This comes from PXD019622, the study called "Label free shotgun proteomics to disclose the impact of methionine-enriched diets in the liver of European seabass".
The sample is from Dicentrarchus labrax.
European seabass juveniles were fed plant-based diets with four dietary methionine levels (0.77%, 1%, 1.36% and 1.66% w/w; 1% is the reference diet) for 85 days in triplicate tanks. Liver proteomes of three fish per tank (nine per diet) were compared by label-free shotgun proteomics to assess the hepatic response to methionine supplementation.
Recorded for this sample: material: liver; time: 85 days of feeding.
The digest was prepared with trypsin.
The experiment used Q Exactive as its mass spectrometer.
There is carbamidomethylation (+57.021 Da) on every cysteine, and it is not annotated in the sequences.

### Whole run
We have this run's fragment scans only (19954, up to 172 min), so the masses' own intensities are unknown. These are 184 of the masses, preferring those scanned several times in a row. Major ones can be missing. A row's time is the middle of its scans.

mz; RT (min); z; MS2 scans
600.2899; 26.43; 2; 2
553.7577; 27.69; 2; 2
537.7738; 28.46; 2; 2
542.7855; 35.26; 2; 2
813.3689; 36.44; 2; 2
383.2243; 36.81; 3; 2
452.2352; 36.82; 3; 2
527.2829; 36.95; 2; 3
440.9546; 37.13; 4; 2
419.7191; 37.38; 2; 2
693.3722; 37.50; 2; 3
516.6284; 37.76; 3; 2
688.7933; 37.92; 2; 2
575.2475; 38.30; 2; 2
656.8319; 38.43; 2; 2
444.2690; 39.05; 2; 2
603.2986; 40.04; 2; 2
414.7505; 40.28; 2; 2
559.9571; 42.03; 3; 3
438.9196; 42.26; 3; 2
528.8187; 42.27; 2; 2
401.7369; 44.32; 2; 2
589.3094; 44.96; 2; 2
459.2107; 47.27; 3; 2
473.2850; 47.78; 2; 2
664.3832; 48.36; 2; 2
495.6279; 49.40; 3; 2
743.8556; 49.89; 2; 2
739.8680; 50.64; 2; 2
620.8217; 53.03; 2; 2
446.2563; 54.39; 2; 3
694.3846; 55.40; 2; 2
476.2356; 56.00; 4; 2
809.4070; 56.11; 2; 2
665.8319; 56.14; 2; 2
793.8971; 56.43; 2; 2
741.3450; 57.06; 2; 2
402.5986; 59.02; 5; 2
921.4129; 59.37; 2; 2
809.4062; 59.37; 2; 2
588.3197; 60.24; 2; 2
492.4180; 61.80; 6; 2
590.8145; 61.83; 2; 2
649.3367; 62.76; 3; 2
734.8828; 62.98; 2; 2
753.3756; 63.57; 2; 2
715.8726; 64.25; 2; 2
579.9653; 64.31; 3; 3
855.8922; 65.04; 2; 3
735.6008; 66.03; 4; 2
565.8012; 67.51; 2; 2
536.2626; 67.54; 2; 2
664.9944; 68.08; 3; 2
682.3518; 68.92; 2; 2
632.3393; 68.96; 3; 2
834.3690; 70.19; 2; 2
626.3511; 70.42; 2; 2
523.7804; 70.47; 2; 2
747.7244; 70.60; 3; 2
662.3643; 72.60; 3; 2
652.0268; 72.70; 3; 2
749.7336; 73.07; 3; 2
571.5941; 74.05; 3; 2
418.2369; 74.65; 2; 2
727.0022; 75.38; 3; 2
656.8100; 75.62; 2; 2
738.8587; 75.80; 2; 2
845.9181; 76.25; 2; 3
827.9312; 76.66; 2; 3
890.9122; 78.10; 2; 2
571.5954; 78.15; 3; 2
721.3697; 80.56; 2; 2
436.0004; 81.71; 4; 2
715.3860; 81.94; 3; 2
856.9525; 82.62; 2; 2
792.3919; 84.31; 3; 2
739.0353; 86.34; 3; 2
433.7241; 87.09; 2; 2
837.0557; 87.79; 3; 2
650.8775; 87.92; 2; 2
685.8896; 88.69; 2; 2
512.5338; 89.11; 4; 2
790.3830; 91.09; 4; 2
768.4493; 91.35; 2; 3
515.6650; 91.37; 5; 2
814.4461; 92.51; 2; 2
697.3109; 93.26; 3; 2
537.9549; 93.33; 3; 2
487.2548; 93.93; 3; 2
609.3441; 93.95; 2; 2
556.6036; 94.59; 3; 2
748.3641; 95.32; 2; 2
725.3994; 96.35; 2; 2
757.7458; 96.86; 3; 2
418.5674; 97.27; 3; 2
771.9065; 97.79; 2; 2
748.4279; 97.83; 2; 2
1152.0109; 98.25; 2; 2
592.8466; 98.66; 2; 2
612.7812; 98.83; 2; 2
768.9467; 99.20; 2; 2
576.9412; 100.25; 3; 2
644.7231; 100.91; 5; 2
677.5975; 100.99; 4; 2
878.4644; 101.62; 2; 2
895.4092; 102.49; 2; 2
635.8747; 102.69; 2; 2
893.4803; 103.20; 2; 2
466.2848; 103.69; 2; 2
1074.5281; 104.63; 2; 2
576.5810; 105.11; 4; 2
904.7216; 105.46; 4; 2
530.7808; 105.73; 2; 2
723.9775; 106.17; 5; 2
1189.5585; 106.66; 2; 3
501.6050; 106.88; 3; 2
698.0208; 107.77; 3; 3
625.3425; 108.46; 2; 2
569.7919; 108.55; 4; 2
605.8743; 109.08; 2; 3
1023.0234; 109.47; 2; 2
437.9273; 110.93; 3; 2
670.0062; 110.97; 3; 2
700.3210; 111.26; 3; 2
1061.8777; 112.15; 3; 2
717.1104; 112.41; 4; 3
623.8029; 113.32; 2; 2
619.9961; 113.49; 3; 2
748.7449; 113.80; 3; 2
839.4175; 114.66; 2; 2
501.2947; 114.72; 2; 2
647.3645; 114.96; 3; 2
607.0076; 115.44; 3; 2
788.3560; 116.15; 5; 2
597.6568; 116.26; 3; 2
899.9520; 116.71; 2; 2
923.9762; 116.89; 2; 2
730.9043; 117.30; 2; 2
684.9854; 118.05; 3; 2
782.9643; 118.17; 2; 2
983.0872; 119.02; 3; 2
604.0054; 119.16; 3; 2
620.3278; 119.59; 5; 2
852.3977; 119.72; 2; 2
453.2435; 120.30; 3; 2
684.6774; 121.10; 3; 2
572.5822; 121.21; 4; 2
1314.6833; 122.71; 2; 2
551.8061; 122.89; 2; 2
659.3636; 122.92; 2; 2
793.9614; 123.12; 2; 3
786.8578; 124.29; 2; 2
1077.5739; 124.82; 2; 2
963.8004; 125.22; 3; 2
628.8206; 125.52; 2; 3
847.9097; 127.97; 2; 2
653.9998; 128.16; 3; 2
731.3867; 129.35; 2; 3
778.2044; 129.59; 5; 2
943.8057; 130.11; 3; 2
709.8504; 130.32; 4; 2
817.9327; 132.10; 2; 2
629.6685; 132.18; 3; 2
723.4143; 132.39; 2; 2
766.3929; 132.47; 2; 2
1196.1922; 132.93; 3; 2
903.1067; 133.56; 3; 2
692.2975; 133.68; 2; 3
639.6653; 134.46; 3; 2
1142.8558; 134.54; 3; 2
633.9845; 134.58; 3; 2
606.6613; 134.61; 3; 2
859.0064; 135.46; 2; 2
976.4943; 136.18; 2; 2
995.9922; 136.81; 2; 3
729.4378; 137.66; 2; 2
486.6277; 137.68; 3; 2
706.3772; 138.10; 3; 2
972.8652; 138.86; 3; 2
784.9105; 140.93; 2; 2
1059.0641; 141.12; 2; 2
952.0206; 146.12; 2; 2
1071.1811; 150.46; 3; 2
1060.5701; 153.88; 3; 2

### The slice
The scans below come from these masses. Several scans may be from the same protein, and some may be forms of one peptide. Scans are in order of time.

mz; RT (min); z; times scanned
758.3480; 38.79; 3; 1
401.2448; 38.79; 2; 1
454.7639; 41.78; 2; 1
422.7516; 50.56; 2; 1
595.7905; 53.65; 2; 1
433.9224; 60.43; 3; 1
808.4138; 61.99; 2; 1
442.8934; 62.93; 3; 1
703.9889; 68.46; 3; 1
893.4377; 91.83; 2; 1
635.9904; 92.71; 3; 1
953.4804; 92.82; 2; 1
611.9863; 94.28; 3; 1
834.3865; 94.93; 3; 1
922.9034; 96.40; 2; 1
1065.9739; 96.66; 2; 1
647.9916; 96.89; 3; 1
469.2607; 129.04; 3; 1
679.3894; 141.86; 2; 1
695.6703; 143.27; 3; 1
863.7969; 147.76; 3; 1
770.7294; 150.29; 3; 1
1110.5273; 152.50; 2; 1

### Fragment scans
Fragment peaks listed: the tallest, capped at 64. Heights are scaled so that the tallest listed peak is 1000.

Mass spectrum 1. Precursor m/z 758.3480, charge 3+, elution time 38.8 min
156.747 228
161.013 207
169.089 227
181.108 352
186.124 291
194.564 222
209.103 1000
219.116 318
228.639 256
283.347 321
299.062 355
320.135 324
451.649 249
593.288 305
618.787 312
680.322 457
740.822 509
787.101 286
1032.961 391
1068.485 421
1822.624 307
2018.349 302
Sequence: HAEQERDELQDEISNSTSGK [0.90]
Peaks accounted for:
181.108,a2
186.124,y2-H2O
209.103,b2
320.135,b3-H2O
593.288,y6
618.787,b10²⁺
680.322,y7
740.822,b12²⁺
1032.961,y18²⁺
1068.485,y19²⁺

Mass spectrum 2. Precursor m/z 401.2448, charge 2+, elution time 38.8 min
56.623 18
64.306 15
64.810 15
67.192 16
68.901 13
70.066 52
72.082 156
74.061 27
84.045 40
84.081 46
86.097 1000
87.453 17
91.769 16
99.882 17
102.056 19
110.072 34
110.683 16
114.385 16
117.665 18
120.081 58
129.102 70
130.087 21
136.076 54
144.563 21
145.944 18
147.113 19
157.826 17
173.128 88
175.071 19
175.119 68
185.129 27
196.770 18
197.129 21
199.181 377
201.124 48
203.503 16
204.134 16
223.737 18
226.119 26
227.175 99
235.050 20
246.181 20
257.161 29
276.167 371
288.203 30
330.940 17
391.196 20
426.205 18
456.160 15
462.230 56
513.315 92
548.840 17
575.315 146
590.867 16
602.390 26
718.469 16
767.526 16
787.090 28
Sequence: LIIADTR [0.95]
Peaks accounted for:
74.061,T immonium
86.097,L/I immonium
175.119,y1
185.129,internal IA
199.181,a2
227.175,b2
276.167,y2
391.196,y3
462.230,y4
575.315,y5

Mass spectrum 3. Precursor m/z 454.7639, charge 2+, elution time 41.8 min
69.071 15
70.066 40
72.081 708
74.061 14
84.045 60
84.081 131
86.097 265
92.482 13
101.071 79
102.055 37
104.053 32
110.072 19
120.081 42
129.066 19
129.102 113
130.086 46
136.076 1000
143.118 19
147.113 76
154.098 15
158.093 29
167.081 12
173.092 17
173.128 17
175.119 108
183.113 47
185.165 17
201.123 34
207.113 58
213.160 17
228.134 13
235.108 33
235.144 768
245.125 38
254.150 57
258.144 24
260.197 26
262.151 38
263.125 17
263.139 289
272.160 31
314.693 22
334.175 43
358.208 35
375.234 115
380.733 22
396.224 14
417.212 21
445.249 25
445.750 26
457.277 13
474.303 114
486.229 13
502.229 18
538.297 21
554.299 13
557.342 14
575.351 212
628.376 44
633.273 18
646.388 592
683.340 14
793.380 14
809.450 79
Sequence: VYATVLSR [0.99]
Peaks accounted for:
72.081,V immonium
74.061,T immonium
86.097,L/I immonium
136.076,Y immonium
158.093,y1-NH3
173.092,internal AT
173.128,internal TV-CO
175.119,y1
183.113,internal TV-H2O
185.165,internal VL-CO
201.123,internal TV
207.113,internal YA-CO
213.160,internal VL
235.108,internal YA
235.144,a2
254.150,internal ATV-H2O
262.151,y2
263.139,b2
272.160,internal ATV
314.693,y6-H2O²⁺
334.175,b3
358.208,y3-NH3
375.234,y3
396.224,y7-H2O²⁺
417.212,b4-H2O
457.277,y4-NH3
474.303,y4
557.342,y5-H2O
575.351,y5
628.376,y6-H2O
646.388,y6
809.450,y7

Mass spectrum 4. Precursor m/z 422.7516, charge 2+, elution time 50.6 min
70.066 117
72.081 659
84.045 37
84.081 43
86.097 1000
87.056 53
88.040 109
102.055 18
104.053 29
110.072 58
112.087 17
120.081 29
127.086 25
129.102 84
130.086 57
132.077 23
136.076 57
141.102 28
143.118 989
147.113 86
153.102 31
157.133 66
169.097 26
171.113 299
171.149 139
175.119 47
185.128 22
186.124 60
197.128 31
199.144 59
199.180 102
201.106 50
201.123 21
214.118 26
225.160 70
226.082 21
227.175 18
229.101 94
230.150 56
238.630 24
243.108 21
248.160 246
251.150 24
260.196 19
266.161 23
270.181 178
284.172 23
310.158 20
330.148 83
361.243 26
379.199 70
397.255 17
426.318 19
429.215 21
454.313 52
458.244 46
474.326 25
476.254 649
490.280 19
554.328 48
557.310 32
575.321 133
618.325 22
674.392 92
Sequence: GLVVPMTK [0.99]
Peaks accounted for:
70.066,P immonium
72.081,V immonium
84.081,K-NH3 immonium
86.097,L/I immonium
104.053,M immonium
129.102,y1-H2O
130.086,y1-NH3
143.118,a2
147.113,y1
153.102,b2-H2O
171.113,b2
171.149,internal VV-CO
197.128,internal VP
199.144,internal VV
201.106,internal PM-CO
229.101,internal PM
230.150,y2-H2O
238.630,y4²⁺
248.160,y2
270.181,b3
330.148,internal PMT
379.199,y3
429.215,internal VPMT
458.244,y4-H2O
476.254,y4
557.310,y5-H2O
575.321,y5
674.392,y6

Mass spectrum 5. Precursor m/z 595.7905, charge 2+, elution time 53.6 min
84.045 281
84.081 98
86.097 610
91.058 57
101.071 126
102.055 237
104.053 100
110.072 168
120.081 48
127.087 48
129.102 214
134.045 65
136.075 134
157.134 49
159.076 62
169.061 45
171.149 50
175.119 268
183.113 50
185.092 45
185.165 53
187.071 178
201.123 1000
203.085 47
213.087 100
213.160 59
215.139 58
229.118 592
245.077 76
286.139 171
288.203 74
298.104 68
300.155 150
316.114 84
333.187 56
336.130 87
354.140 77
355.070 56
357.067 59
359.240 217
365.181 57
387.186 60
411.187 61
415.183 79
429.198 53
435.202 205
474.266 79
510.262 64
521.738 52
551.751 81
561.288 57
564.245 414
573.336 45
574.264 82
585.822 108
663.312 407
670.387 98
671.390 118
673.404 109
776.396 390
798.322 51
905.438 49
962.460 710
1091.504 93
Sequence: VEGELVEMER [0.99]
Peaks accounted for:
84.045,E-H2O immonium
86.097,L/I immonium
102.055,E immonium
104.053,M immonium
159.076,internal EG-CO
169.061,internal EG-H2O
175.119,y1
185.165,internal LV-CO
187.071,internal EG
201.123,a2
213.160,internal LV
229.118,b2
286.139,b3
298.104,internal EGE-H2O
300.155,internal GEL
316.114,internal EGE
387.186,a4
415.183,b4
429.198,internal EGEL
435.202,y3
564.245,y4
663.312,y5
776.396,y6
905.438,y7
962.460,y8
1091.504,y9

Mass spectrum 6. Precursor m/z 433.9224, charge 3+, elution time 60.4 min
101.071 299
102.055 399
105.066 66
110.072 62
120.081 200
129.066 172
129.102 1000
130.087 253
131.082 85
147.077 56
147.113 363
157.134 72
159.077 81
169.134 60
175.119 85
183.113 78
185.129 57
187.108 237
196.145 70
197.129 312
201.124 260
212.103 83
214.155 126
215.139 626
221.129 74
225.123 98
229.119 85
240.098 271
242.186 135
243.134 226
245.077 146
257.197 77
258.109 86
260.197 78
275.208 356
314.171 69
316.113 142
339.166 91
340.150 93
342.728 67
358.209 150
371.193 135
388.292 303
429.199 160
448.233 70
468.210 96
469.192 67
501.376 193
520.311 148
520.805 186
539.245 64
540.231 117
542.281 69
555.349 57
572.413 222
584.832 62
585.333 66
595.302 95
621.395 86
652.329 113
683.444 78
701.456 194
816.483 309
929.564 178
Sequence: LEQLDEALLKK [0.99]
Peaks accounted for:
101.071,Q immonium
102.055,E immonium
129.102,y1-H2O
130.087,y1-NH3
147.113,y1
215.139,a2
225.123,b2-H2O
243.134,b2
257.197,y2-H2O
275.208,y2
314.171,internal EAL
316.113,internal DEA
371.193,b3
388.292,y3
429.199,internal LDEA
501.376,y4
520.311,y9-H2O²⁺
520.805,y9-NH3²⁺
572.413,y5
584.832,y10-H2O²⁺
585.333,y10-H2O²⁺ iso1
683.444,y6-H2O
701.456,y6
816.483,y7
929.564,y8

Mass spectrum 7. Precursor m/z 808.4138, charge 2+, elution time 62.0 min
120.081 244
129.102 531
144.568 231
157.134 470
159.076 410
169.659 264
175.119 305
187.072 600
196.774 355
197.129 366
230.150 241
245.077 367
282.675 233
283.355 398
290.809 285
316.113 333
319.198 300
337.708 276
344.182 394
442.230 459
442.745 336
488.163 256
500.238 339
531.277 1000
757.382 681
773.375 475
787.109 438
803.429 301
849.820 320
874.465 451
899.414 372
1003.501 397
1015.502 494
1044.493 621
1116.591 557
Sequence: ALDEALEAKEELER [0.90]
Peaks accounted for:
157.134,a2
175.119,y1
500.238,b5
803.429,y6
874.465,y7
1003.501,y8
1116.591,y9

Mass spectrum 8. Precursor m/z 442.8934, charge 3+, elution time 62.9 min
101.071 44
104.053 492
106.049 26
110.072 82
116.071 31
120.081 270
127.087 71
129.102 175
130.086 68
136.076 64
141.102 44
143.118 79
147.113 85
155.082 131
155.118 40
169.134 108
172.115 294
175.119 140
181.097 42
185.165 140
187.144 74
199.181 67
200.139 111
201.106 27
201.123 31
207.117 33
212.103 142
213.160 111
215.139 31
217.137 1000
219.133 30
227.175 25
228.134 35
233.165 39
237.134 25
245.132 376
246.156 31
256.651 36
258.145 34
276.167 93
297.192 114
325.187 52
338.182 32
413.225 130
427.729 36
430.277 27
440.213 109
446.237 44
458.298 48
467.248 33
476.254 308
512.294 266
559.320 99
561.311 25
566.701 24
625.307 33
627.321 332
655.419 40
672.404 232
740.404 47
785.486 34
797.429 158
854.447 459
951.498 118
Sequence: MLMPGGIDVHTR [0.99]
Peaks accounted for:
104.053,M immonium
110.072,H immonium
127.087,internal PG-CO
155.082,internal PG
175.119,y1
207.117,y3²⁺
212.103,internal PGG
217.137,a2
228.134,internal GGI
237.134,internal VH
245.132,b2
256.651,y4²⁺
276.167,y2
325.187,internal PGGI
338.182,internal VHT
413.225,y3
427.729,y8²⁺
440.213,internal PGGID
467.248,y9-H2O²⁺
476.254,y9²⁺
512.294,y4
627.321,y5
740.404,y6
797.429,y7
854.447,y8
951.498,y9

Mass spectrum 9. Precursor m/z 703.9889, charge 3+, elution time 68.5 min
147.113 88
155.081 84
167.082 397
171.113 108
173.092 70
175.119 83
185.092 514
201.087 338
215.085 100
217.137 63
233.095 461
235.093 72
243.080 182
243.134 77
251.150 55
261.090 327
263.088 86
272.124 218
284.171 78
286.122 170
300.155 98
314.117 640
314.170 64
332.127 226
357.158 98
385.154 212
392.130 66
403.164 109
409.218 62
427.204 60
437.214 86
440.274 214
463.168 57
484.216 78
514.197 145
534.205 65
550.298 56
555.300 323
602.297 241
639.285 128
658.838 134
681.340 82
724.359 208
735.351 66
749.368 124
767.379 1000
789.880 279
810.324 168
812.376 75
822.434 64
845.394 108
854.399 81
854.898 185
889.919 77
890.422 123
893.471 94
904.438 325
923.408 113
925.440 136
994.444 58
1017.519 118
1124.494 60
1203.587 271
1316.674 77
Sequence: EMAAEMMIGELHPDDRHK [0.99]
Peaks accounted for:
147.113,y1
171.113,internal IG
173.092,internal AE-CO
201.087,internal AE
233.095,a2
235.093,internal MM-CO
243.080,b2-H2O
243.134,internal EL
251.150,internal LH
261.090,b2
263.088,internal MM
272.124,internal AAE
284.171,y2
300.155,internal IGE
314.117,b3-H2O
332.127,b3
385.154,b4-H2O
392.130,internal EMM
403.164,b4
437.214,internal GELH
440.274,y3
463.168,internal AEMM
484.216,internal PDDR
514.197,b5-H2O
555.300,y4
602.297,y10²⁺
658.838,y11²⁺
724.359,y12²⁺
749.368,y6-H2O
767.379,y6
789.880,y13²⁺
845.394,y14-H2O²⁺
854.399,y14²⁺
889.919,y15²⁺
890.422,y15²⁺ iso1
904.438,y7
925.440,y16²⁺
1017.519,y8
1203.587,y10
1316.674,y11

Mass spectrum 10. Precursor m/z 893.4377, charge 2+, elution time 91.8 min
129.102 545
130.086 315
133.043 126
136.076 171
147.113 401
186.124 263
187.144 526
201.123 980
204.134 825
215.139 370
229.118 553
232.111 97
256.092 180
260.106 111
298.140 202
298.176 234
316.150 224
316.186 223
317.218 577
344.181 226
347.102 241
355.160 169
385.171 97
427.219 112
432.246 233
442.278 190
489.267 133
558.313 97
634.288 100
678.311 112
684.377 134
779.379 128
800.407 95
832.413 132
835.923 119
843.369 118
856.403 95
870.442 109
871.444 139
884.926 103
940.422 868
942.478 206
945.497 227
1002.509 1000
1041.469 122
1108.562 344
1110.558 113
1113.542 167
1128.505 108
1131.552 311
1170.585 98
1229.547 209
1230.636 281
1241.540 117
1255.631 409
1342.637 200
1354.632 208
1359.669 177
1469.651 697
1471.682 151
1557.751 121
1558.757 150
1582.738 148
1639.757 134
Sequence: DLSSQFYLREDDLGK [0.99]
Peaks accounted for:
129.102,y1-H2O
130.086,y1-NH3
136.076,Y immonium
147.113,y1
186.124,y2-H2O
201.123,a2
204.134,y2
229.118,b2
298.140,b3-H2O
316.150,b3
317.218,y3
385.171,b4-H2O
432.246,y4
678.311,b6
779.379,y13²⁺
832.413,y7
835.923,y14²⁺
884.926,parent-NH3²⁺
945.497,y8
1108.562,y9
1110.558,b9
1255.631,y10
1354.632,b11
1469.651,b12
1557.751,y13
1558.757,y13 iso1
1582.738,b13
1639.757,b14

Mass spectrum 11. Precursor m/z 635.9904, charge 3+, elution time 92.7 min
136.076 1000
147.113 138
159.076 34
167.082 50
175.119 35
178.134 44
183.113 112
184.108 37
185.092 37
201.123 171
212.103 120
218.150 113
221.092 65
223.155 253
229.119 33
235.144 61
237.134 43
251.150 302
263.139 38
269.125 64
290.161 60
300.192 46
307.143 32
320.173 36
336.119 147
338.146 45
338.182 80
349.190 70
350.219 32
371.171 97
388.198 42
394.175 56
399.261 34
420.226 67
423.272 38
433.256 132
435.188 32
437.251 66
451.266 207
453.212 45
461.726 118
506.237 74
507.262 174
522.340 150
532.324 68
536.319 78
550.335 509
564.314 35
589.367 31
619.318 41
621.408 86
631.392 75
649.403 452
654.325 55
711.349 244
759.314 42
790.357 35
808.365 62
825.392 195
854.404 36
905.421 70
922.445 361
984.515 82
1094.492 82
Sequence: HISLVVYGDPNGFSAMAK [0.99]
Peaks accounted for:
136.076,Y immonium
147.113,y1
159.076,internal SA
184.108,internal PN-CO
201.123,y2-NH3
212.103,internal PN
218.150,y2
221.092,internal YG
223.155,a2
235.144,internal VY-CO
251.150,b2
263.139,internal VY
269.125,internal PNG
300.192,internal SLV
320.173,b3-H2O
336.119,internal YGD
338.182,b3
349.190,y3
399.261,internal SLVV
420.226,y4
423.272,a4
433.256,b4-H2O
435.188,internal VYGD
451.266,b4
453.212,y9-NH3²⁺
461.726,y9²⁺
507.262,y5
522.340,a5
532.324,b5-H2O
550.335,b5
621.408,a6
631.392,b6-H2O
649.403,b6
654.325,y6
711.349,y7
808.365,y8-NH3
825.392,y8
905.421,y9-NH3
922.445,y9
984.515,b9
1094.492,y11

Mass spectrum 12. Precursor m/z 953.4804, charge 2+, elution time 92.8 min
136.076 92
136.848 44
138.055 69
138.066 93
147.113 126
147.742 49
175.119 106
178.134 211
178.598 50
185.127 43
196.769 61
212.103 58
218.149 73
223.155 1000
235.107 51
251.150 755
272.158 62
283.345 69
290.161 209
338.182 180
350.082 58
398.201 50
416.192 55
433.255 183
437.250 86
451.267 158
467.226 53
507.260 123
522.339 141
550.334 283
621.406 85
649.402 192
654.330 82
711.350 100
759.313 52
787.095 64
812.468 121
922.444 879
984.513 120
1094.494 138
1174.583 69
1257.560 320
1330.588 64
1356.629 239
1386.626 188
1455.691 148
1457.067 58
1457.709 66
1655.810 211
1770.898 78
The same neutral mass as scan 11, in a different charge state and at about the same time. Recurring here: scan 11's b9, y1, y2, y5, y6, y7, y9 and y11.
Sequence: HISLVVYGDPNGFSAMAK [0.99]
Peaks accounted for:
136.076,Y immonium
147.113,y1
212.103,internal PN
218.149,y2
223.155,a2
235.107,internal FS
251.150,b2
338.182,b3
416.192,internal PNGF
433.255,b4-H2O
451.267,b4
507.260,y5
522.339,a5
550.334,b5
621.406,a6
649.402,b6
654.330,y6
711.350,y7
812.468,b7
922.444,y9
984.513,b9
1094.494,y11
1257.560,y12
1356.629,y13
1455.691,y14
1655.810,y16

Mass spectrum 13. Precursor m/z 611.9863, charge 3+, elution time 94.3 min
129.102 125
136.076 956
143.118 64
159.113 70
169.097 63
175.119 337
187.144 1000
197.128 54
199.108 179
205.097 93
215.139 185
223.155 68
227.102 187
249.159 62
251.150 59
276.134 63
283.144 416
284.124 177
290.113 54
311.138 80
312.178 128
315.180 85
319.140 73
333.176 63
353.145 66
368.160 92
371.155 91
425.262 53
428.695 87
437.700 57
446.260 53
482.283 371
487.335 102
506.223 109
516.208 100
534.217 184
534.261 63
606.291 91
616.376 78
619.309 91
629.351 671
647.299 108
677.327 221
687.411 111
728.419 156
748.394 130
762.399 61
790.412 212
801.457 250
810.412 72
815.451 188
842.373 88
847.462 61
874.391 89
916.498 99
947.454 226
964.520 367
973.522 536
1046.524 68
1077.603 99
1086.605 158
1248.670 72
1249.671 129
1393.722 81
Sequence: TLPEGSYIGTSVFGIHR [0.99]
Peaks accounted for:
136.076,Y immonium
175.119,y1
187.144,a2
197.128,b2-H2O
199.108,internal PE-CO
205.097,internal FG
215.139,b2
223.155,internal IH-CO
227.102,internal PE
251.150,internal IH
284.124,internal PEG
312.178,y2
315.180,y5²⁺
371.155,internal PEGS
425.262,y3
482.283,y4
534.217,internal PEGSY
629.351,y5
647.299,internal PEGSYI
728.419,y6
810.412,y15²⁺
815.451,y7
916.498,y8
973.522,y9
1086.605,y10
1249.671,y11
1393.722,y13

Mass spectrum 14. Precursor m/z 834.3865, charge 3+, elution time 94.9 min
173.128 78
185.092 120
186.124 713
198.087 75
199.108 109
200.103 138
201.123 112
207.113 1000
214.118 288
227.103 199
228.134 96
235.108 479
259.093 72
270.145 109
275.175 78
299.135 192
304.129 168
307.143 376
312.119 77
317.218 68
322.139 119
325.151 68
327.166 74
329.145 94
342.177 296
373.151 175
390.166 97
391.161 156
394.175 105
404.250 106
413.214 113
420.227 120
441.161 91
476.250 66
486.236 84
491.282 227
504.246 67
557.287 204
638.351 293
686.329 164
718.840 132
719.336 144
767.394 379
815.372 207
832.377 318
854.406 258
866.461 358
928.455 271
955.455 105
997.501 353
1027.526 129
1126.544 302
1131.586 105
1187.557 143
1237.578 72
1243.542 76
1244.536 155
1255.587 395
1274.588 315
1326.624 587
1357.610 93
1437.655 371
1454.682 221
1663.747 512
Sequence: SFSSLGGTTPEYSCVLEEHICK [0.99]
Peaks accounted for:
207.113,a2
228.134,internal LGG
235.108,b2
304.129,b3-H2O
307.143,y2
322.139,b3
390.166,internal PEY
391.161,b4-H2O
420.227,y3
504.246,b5-H2O
557.287,y4
686.329,y5
815.372,y6
832.377,y13²⁺
928.455,y7
1027.526,y8
1187.557,y9
1274.588,y10
1437.655,y11
1663.747,y13

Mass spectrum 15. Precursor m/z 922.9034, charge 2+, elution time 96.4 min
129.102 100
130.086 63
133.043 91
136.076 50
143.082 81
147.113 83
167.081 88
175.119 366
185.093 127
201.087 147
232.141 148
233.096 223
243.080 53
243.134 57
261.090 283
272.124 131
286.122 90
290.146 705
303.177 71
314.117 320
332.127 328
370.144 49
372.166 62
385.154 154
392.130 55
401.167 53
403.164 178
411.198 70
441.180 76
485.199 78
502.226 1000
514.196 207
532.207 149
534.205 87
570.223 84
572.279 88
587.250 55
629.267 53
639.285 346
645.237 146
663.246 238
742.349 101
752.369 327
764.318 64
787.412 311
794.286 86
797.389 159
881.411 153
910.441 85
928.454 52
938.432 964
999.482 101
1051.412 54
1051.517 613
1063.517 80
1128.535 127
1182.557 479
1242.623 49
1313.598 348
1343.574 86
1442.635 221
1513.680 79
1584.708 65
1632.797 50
Compared with scan 9, this peptide measures about 265.15 Da lighter. Shared peaks include that scan's b2, b3 and b4. Shifted by that mass: scan 9's y3 to 175.119 (y1 here), y4 to 290.146 (y2 here), y6 to 502.226 (y4 here), y7 to 639.285 (y5 here), y8 to 752.369 (y6 here).
Sequence: EMAAEMMIGELHPDDR [0.99]
Peaks accounted for:
143.082,internal AA
175.119,y1
201.087,internal AE
233.096,a2
243.080,b2-H2O
243.134,internal EL
261.090,b2
272.124,internal AAE
290.146,y2
314.117,b3-H2O
332.127,b3
385.154,b4-H2O
392.130,internal EMM
403.164,b4
485.199,y4-NH3
502.226,y4
514.196,b5-H2O
532.207,b5
639.285,y5
645.237,b6-H2O
663.246,b6
752.369,y6
794.286,b7
881.411,y7
938.432,y8
1051.517,y9
1182.557,y10
1313.598,y11
1343.574,b12
1442.635,y12
1513.680,y13
1584.708,y14
Looks chimeric with: AYHEQLSVAEITNSCFEPANQMVK/3 at m/z 922.77, with y1 147.113, b3 372.166, b5 629.267, b6 742.349, y7 787.412, b8 928.454, b9 999.482, y9 1063.517, b10 1128.535

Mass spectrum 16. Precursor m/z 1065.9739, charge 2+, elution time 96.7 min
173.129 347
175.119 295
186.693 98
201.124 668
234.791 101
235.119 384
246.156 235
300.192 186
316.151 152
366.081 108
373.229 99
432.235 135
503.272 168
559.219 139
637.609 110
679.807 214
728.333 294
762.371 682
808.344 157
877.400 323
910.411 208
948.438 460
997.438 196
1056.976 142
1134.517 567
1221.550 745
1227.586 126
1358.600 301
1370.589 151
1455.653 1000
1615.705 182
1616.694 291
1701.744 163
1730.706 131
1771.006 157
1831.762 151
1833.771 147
Sequence: SLVTDCPHSWADCVAWAR [0.99]
Peaks accounted for:
173.129,a2
175.119,y1
201.124,b2
235.119,internal PH
246.156,y2
300.192,b3
316.151,internal VTD
432.235,y3
503.272,y4
679.807,y11²⁺
728.333,y12²⁺
762.371,y6
808.344,y13²⁺
877.400,y7
910.411,b8
948.438,y8
997.438,b9
1056.976,parent-H2O²⁺
1134.517,y9
1221.550,y10
1358.600,y11
1455.653,y12
1615.705,y13
1730.706,y14
1831.762,y15

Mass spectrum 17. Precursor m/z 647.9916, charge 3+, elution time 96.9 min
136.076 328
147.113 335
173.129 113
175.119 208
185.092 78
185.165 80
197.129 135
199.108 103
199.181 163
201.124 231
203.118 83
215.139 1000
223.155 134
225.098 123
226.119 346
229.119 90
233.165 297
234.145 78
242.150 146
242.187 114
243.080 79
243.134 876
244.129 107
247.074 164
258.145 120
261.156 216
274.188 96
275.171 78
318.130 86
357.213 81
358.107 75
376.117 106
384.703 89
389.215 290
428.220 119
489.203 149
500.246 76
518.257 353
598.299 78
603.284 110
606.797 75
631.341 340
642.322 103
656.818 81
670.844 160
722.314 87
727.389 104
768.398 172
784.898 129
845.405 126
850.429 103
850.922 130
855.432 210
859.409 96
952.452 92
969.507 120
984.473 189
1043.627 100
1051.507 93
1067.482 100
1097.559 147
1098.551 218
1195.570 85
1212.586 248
Sequence: LEMDLKDIESHIEGANK [0.99]
Peaks accounted for:
147.113,y1
201.124,internal DL-CO
215.139,a2
225.098,internal SH
229.119,internal DL
242.187,internal LK
243.134,b2
244.129,y2-NH3
247.074,internal MD
261.156,y2
357.213,internal DLK
358.107,internal EMD-H2O
376.117,internal EMD
384.703,y7²⁺
389.215,y4
428.220,y8²⁺
489.203,b4
500.246,y5-H2O
518.257,y5
606.797,y11²⁺
631.341,y6
642.322,parent-NH3³⁺
670.844,y12²⁺
727.389,y13²⁺
768.398,y7
784.898,y14²⁺
845.405,b7
855.432,y8
984.473,y9
1097.559,y10
1195.570,y11-NH3
1212.586,y11

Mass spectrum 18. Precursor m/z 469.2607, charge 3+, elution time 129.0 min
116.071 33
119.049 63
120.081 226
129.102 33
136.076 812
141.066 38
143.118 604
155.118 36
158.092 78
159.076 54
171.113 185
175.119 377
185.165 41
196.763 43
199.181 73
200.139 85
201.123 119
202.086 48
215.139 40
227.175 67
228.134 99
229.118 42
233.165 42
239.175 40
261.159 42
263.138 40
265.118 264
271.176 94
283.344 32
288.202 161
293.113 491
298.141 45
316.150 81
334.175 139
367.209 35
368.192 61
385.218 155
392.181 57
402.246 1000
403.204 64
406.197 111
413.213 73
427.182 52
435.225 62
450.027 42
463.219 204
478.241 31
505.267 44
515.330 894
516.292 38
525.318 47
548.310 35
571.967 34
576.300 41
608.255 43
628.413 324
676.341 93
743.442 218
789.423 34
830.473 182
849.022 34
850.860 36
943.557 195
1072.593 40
Sequence: AVYELSDLINLR [0.99]
Peaks accounted for:
136.076,Y immonium
143.118,a2
158.092,y1-NH3
171.113,b2
175.119,y1
199.181,internal LI-CO
200.139,internal IN-CO
201.123,internal LS
227.175,internal LI
228.134,internal IN
229.118,internal DL
263.138,internal VY
265.118,internal YE-CO
271.176,y2-NH3
288.202,y2
293.113,internal YE
298.141,internal LSD-H2O
316.150,internal LSD
334.175,b3
385.218,y3-NH3
392.181,internal VYE
402.246,y3
406.197,internal YEL
435.225,a4
463.219,b4
505.267,internal VYEL
515.330,y4
548.310,a5
576.300,b5
628.413,y5
743.442,y6
830.473,y7
943.557,y8
1072.593,y9

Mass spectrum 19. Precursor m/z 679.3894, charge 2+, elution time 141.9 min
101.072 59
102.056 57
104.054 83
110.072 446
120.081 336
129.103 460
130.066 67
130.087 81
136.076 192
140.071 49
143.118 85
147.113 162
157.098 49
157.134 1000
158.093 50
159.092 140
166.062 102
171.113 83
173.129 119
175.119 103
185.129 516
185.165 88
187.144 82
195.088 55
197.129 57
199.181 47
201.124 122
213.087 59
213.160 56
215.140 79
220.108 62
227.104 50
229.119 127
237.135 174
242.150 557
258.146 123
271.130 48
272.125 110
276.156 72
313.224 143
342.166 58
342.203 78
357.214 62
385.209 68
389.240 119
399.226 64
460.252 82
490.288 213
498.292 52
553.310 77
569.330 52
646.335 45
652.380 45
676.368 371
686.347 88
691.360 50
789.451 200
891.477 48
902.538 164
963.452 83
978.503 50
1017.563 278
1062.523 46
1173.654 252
Sequence: ALGVDLLWTLEK [0.99]
Peaks accounted for:
102.056,E immonium
129.103,y1-H2O
130.087,y1-NH3
143.118,internal LG-CO
147.113,y1
157.098,internal GV
157.134,a2
159.092,W immonium
171.113,internal LG
185.129,b2
187.144,internal TL-CO
197.129,internal TL-H2O
201.124,internal DL-CO
215.140,internal TL
229.119,internal DL
242.150,b3
258.146,y2-H2O
272.125,internal GVD
276.156,y2
342.203,internal DLL
385.209,internal LGVD
389.240,y3
490.288,y4
569.330,b6
676.368,y5
789.451,y6
902.538,y7
1017.563,y8
1173.654,y10

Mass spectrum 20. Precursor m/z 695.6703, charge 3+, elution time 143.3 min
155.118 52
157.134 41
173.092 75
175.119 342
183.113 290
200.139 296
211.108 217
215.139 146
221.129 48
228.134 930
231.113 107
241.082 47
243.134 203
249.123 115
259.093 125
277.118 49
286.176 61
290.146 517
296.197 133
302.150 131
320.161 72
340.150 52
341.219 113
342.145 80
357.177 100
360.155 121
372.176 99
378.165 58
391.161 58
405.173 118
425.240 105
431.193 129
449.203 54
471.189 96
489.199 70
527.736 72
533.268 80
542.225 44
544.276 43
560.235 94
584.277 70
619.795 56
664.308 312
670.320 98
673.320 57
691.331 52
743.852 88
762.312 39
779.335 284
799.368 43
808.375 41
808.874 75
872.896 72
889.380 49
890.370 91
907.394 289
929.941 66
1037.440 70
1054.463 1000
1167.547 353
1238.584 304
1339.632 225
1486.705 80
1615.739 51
Sequence: INLEEFTAIFQDMKDDR [0.99]
Peaks accounted for:
173.092,internal TA
175.119,y1
200.139,a2
211.108,b2-NH3
215.139,internal LE-CO
221.129,internal FT-CO
228.134,b2
231.113,internal FT-H2O
241.082,internal EE-H2O
243.134,internal LE
249.123,internal FT
259.093,internal EE
277.118,internal EF
286.176,internal TAI
290.146,y2
302.150,internal FTA-H2O
320.161,internal FTA
341.219,b3
357.177,internal NLE
360.155,internal EFT-H2O
372.176,internal LEE
378.165,internal EFT
391.161,internal FQD
405.173,y3
449.203,internal EFTA
527.736,y8²⁺
533.268,y4
584.277,y9²⁺
619.795,y10²⁺
664.308,y5
670.320,y11²⁺
743.852,y12²⁺
762.312,y6-NH3
779.335,y6
799.368,y13-H2O²⁺
808.375,y13²⁺
808.874,y13²⁺ iso1
872.896,y14²⁺
889.380,y7-H2O
890.370,y7-NH3
907.394,y7
1037.440,y8-NH3
1054.463,y8
1167.547,y9
1238.584,y10
1339.632,y11
1486.705,y12
1615.739,y13

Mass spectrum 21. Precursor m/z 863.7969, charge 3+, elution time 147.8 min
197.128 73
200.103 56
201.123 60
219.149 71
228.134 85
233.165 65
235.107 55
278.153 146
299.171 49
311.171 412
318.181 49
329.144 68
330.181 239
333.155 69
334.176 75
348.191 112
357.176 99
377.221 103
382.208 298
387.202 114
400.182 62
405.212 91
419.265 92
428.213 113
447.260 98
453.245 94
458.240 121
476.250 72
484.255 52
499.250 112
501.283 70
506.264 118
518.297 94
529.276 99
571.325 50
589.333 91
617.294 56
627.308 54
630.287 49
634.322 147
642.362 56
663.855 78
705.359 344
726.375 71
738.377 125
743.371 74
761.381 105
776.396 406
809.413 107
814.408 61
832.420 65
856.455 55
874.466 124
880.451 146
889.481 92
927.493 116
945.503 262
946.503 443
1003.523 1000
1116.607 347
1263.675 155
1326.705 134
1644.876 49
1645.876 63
Sequence: LSFVAAGDLAPVNAFIGGLAAQEVMK [0.99]
Peaks accounted for:
197.128,internal PV
200.103,internal AQ
201.123,b2
228.134,internal IGG
235.107,internal SF
278.153,y2
299.171,internal VAAG
311.171,internal PVN
318.181,internal FVA
329.144,internal AQE
330.181,b3-H2O
333.155,internal NAF
334.176,internal SFV
348.191,b3
357.176,internal QEV
377.221,y3
382.208,internal APVN
400.182,internal AAQE
405.212,internal SFVA
419.265,a4
428.213,internal AQEV
447.260,b4
506.264,y4
518.297,b5
529.276,internal PVNAF
571.325,b6-H2O
589.333,b6
617.294,y5-NH3
634.322,y5
642.362,internal PVNAFI
705.359,y6
743.371,b8-H2O
761.381,b8
776.396,y7
856.455,b9-H2O
874.466,b9
889.481,y8
927.493,b10-H2O
945.503,b10
946.503,y9
1003.523,y10
1116.607,y11
1263.675,y12
1326.705,b14
1644.876,y16
1645.876,y16 iso1

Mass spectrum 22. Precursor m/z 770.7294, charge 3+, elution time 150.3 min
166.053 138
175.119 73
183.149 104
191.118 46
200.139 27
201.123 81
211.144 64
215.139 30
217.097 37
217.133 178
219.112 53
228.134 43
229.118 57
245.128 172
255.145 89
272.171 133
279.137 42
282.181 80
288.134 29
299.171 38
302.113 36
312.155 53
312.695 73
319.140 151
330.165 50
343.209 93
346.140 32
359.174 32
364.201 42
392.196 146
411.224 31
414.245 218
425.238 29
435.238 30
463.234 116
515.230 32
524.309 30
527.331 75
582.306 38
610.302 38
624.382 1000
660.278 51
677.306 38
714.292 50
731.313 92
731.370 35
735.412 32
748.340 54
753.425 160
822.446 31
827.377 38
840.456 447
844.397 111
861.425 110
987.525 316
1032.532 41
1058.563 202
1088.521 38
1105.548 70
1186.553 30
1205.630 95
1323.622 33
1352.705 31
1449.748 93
Sequence: NGFMNLALPFFAFSEPIAAPR [0.99]
Peaks accounted for:
175.119,y1
183.149,internal LP-CO
191.118,internal FA-CO
200.139,internal NL-CO
211.144,internal LP
217.133,internal PF-CO
219.112,internal FA
228.134,internal NL
245.128,internal PF
255.145,y2-NH3
272.171,y2
282.181,internal ALP
299.171,internal NLA
302.113,b3-NH3
312.695,y6²⁺
319.140,b3
343.209,y3
359.174,internal MNL
392.196,internal PFF
411.224,internal EPIA
414.245,y4
463.234,internal PFFA
527.331,y5
610.302,internal PFFAF
624.382,y6
660.278,b6-NH3
677.306,b6
731.313,b7-NH3
735.412,y7-H2O
748.340,b7
753.425,y7
822.446,y8-H2O
840.456,y8
844.397,b8-NH3
861.425,b8
987.525,y9
1058.563,y10
1088.521,b10-NH3
1105.548,b10
1205.630,y11
1352.705,y12
1449.748,y13

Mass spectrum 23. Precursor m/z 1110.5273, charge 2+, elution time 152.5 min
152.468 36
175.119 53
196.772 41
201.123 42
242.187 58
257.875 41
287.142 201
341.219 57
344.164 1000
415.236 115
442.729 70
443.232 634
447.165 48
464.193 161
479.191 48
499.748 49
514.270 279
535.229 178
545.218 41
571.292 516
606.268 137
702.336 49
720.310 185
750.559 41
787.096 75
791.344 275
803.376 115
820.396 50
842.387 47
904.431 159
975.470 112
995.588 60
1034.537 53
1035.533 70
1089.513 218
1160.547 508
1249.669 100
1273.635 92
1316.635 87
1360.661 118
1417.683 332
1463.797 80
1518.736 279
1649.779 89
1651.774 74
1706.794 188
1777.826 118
Sequence: (ac)-MLGVAGMTGSIANALANAACER [0.99]
Peaks accounted for:
175.119,y1
201.123,internal SI
287.142,b2
341.219,internal LGVA
344.164,b3
415.236,a4
443.232,b4
447.165,y3-NH3
464.193,y3
514.270,b5
535.229,y4
571.292,b6
606.268,y5
702.336,b7
720.310,y6
791.344,y7
803.376,b8
842.387,b9-H2O
904.431,y8
975.470,y9
1089.513,y10
1160.547,y11
1273.635,y12
1316.635,b14
1360.661,y13
1417.683,y14
1518.736,y15
1649.779,y16
1706.794,y17
1777.826,y18

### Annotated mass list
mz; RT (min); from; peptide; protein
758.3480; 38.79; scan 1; HAEQERDELQDEISNSTSGK; Myosin-10 (A0A8C4I0B1)
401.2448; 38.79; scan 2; LIIADTR; E1 ubiquitin-activating enzyme (A0A8C4HKC1)
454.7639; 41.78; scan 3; VYATVLSR; aass
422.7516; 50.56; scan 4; GLVVPMTK; aass
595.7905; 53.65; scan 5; VEGELVEMER; Myosin-10 (A0A8C4I0B1)
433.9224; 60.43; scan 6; LEQLDEALLKK; E1 ubiquitin-activating enzyme (A0A8C4HKC1)
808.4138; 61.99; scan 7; ALDEALEAKEELER; Myosin-10 (A0A8C4I0B1)
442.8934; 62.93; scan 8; MLMPGGIDVHTR; dpysl2b
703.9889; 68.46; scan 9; EMAAEMMIGELHPDDRHK; cyb5a
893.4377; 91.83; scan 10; DLSSQFYLREDDLGK; E1 ubiquitin-activating enzyme (A0A8C4HKC1)
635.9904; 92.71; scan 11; HISLVVYGDPNGFSAMAK; aass
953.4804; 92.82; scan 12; HISLVVYGDPNGFSAMAK; aass
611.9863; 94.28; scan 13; TLPEGSYIGTSVFGIHR; aromatase (A0A8C4F7R0)
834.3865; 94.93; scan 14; SFSSLGGTTPEYSCVLEEHICK; a variant or close relative of cyp1a1
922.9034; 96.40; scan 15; EMAAEMMIGELHPDDR; cyb5a
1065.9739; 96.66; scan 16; SLVTDCPHSWADCVAWAR; E1 ubiquitin-activating enzyme (A0A8C4HKC1)
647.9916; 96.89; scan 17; LEMDLKDIESHIEGANK; Myosin-10 (A0A8C4I0B1)
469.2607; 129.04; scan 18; AVYELSDLINLR; aromatase (A0A8C4F7R0)
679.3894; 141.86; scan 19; ALGVDLLWTLEK; g6pc1a.1
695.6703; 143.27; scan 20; INLEEFTAIFQDMKDDR; Plastin-3 (A0A8C4F0W4)
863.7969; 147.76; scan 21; LSFVAAGDLAPVNAFIGGLAAQEVMK; E1 ubiquitin-activating enzyme (A0A8C4HKC1)
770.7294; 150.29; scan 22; NGFMNLALPFFAFSEPIAAPR; E1 ubiquitin-activating enzyme (A0A8C4HKC1)
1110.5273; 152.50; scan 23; (ac)-MLGVAGMTGSIANALANAACER; lims1

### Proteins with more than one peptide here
- Scans 1, 5, 7 and 17: 4 peptides of Myosin-10 (LOC127356306, A0A8C4I0B1). These scans cover residues 902-911, 1522-1535, 1653-1669 and 1736-1755 of its 2011 residues.
- Scans 2, 6, 10, 16, 21 and 22: 6 peptides of E1 ubiquitin-activating enzyme (A0A8C4HKC1). These scans cover residues 137-151, 212-218, 401-437, 720-737 and 949-969 of its 1083 residues.
- Scans 3, 4, 11 and 12: 3 peptides of Alpha-aminoadipic semialdehyde synthase, mitochondrial (aass, A0A8C4FA07). These scans cover residues 263-270, 869-886 and 908-915 of its 940 residues.
- Scans 9 and 15: 2 peptides of Cytochrome b5 (cyb5a, A0A8C4NQ54). These scans cover residues 76-93 of its 137 residues.
- Scans 13 and 18: 2 peptides of aromatase (A0A8C4F7R0). These scans cover residues 188-199 and 372-388 of its 483 residues.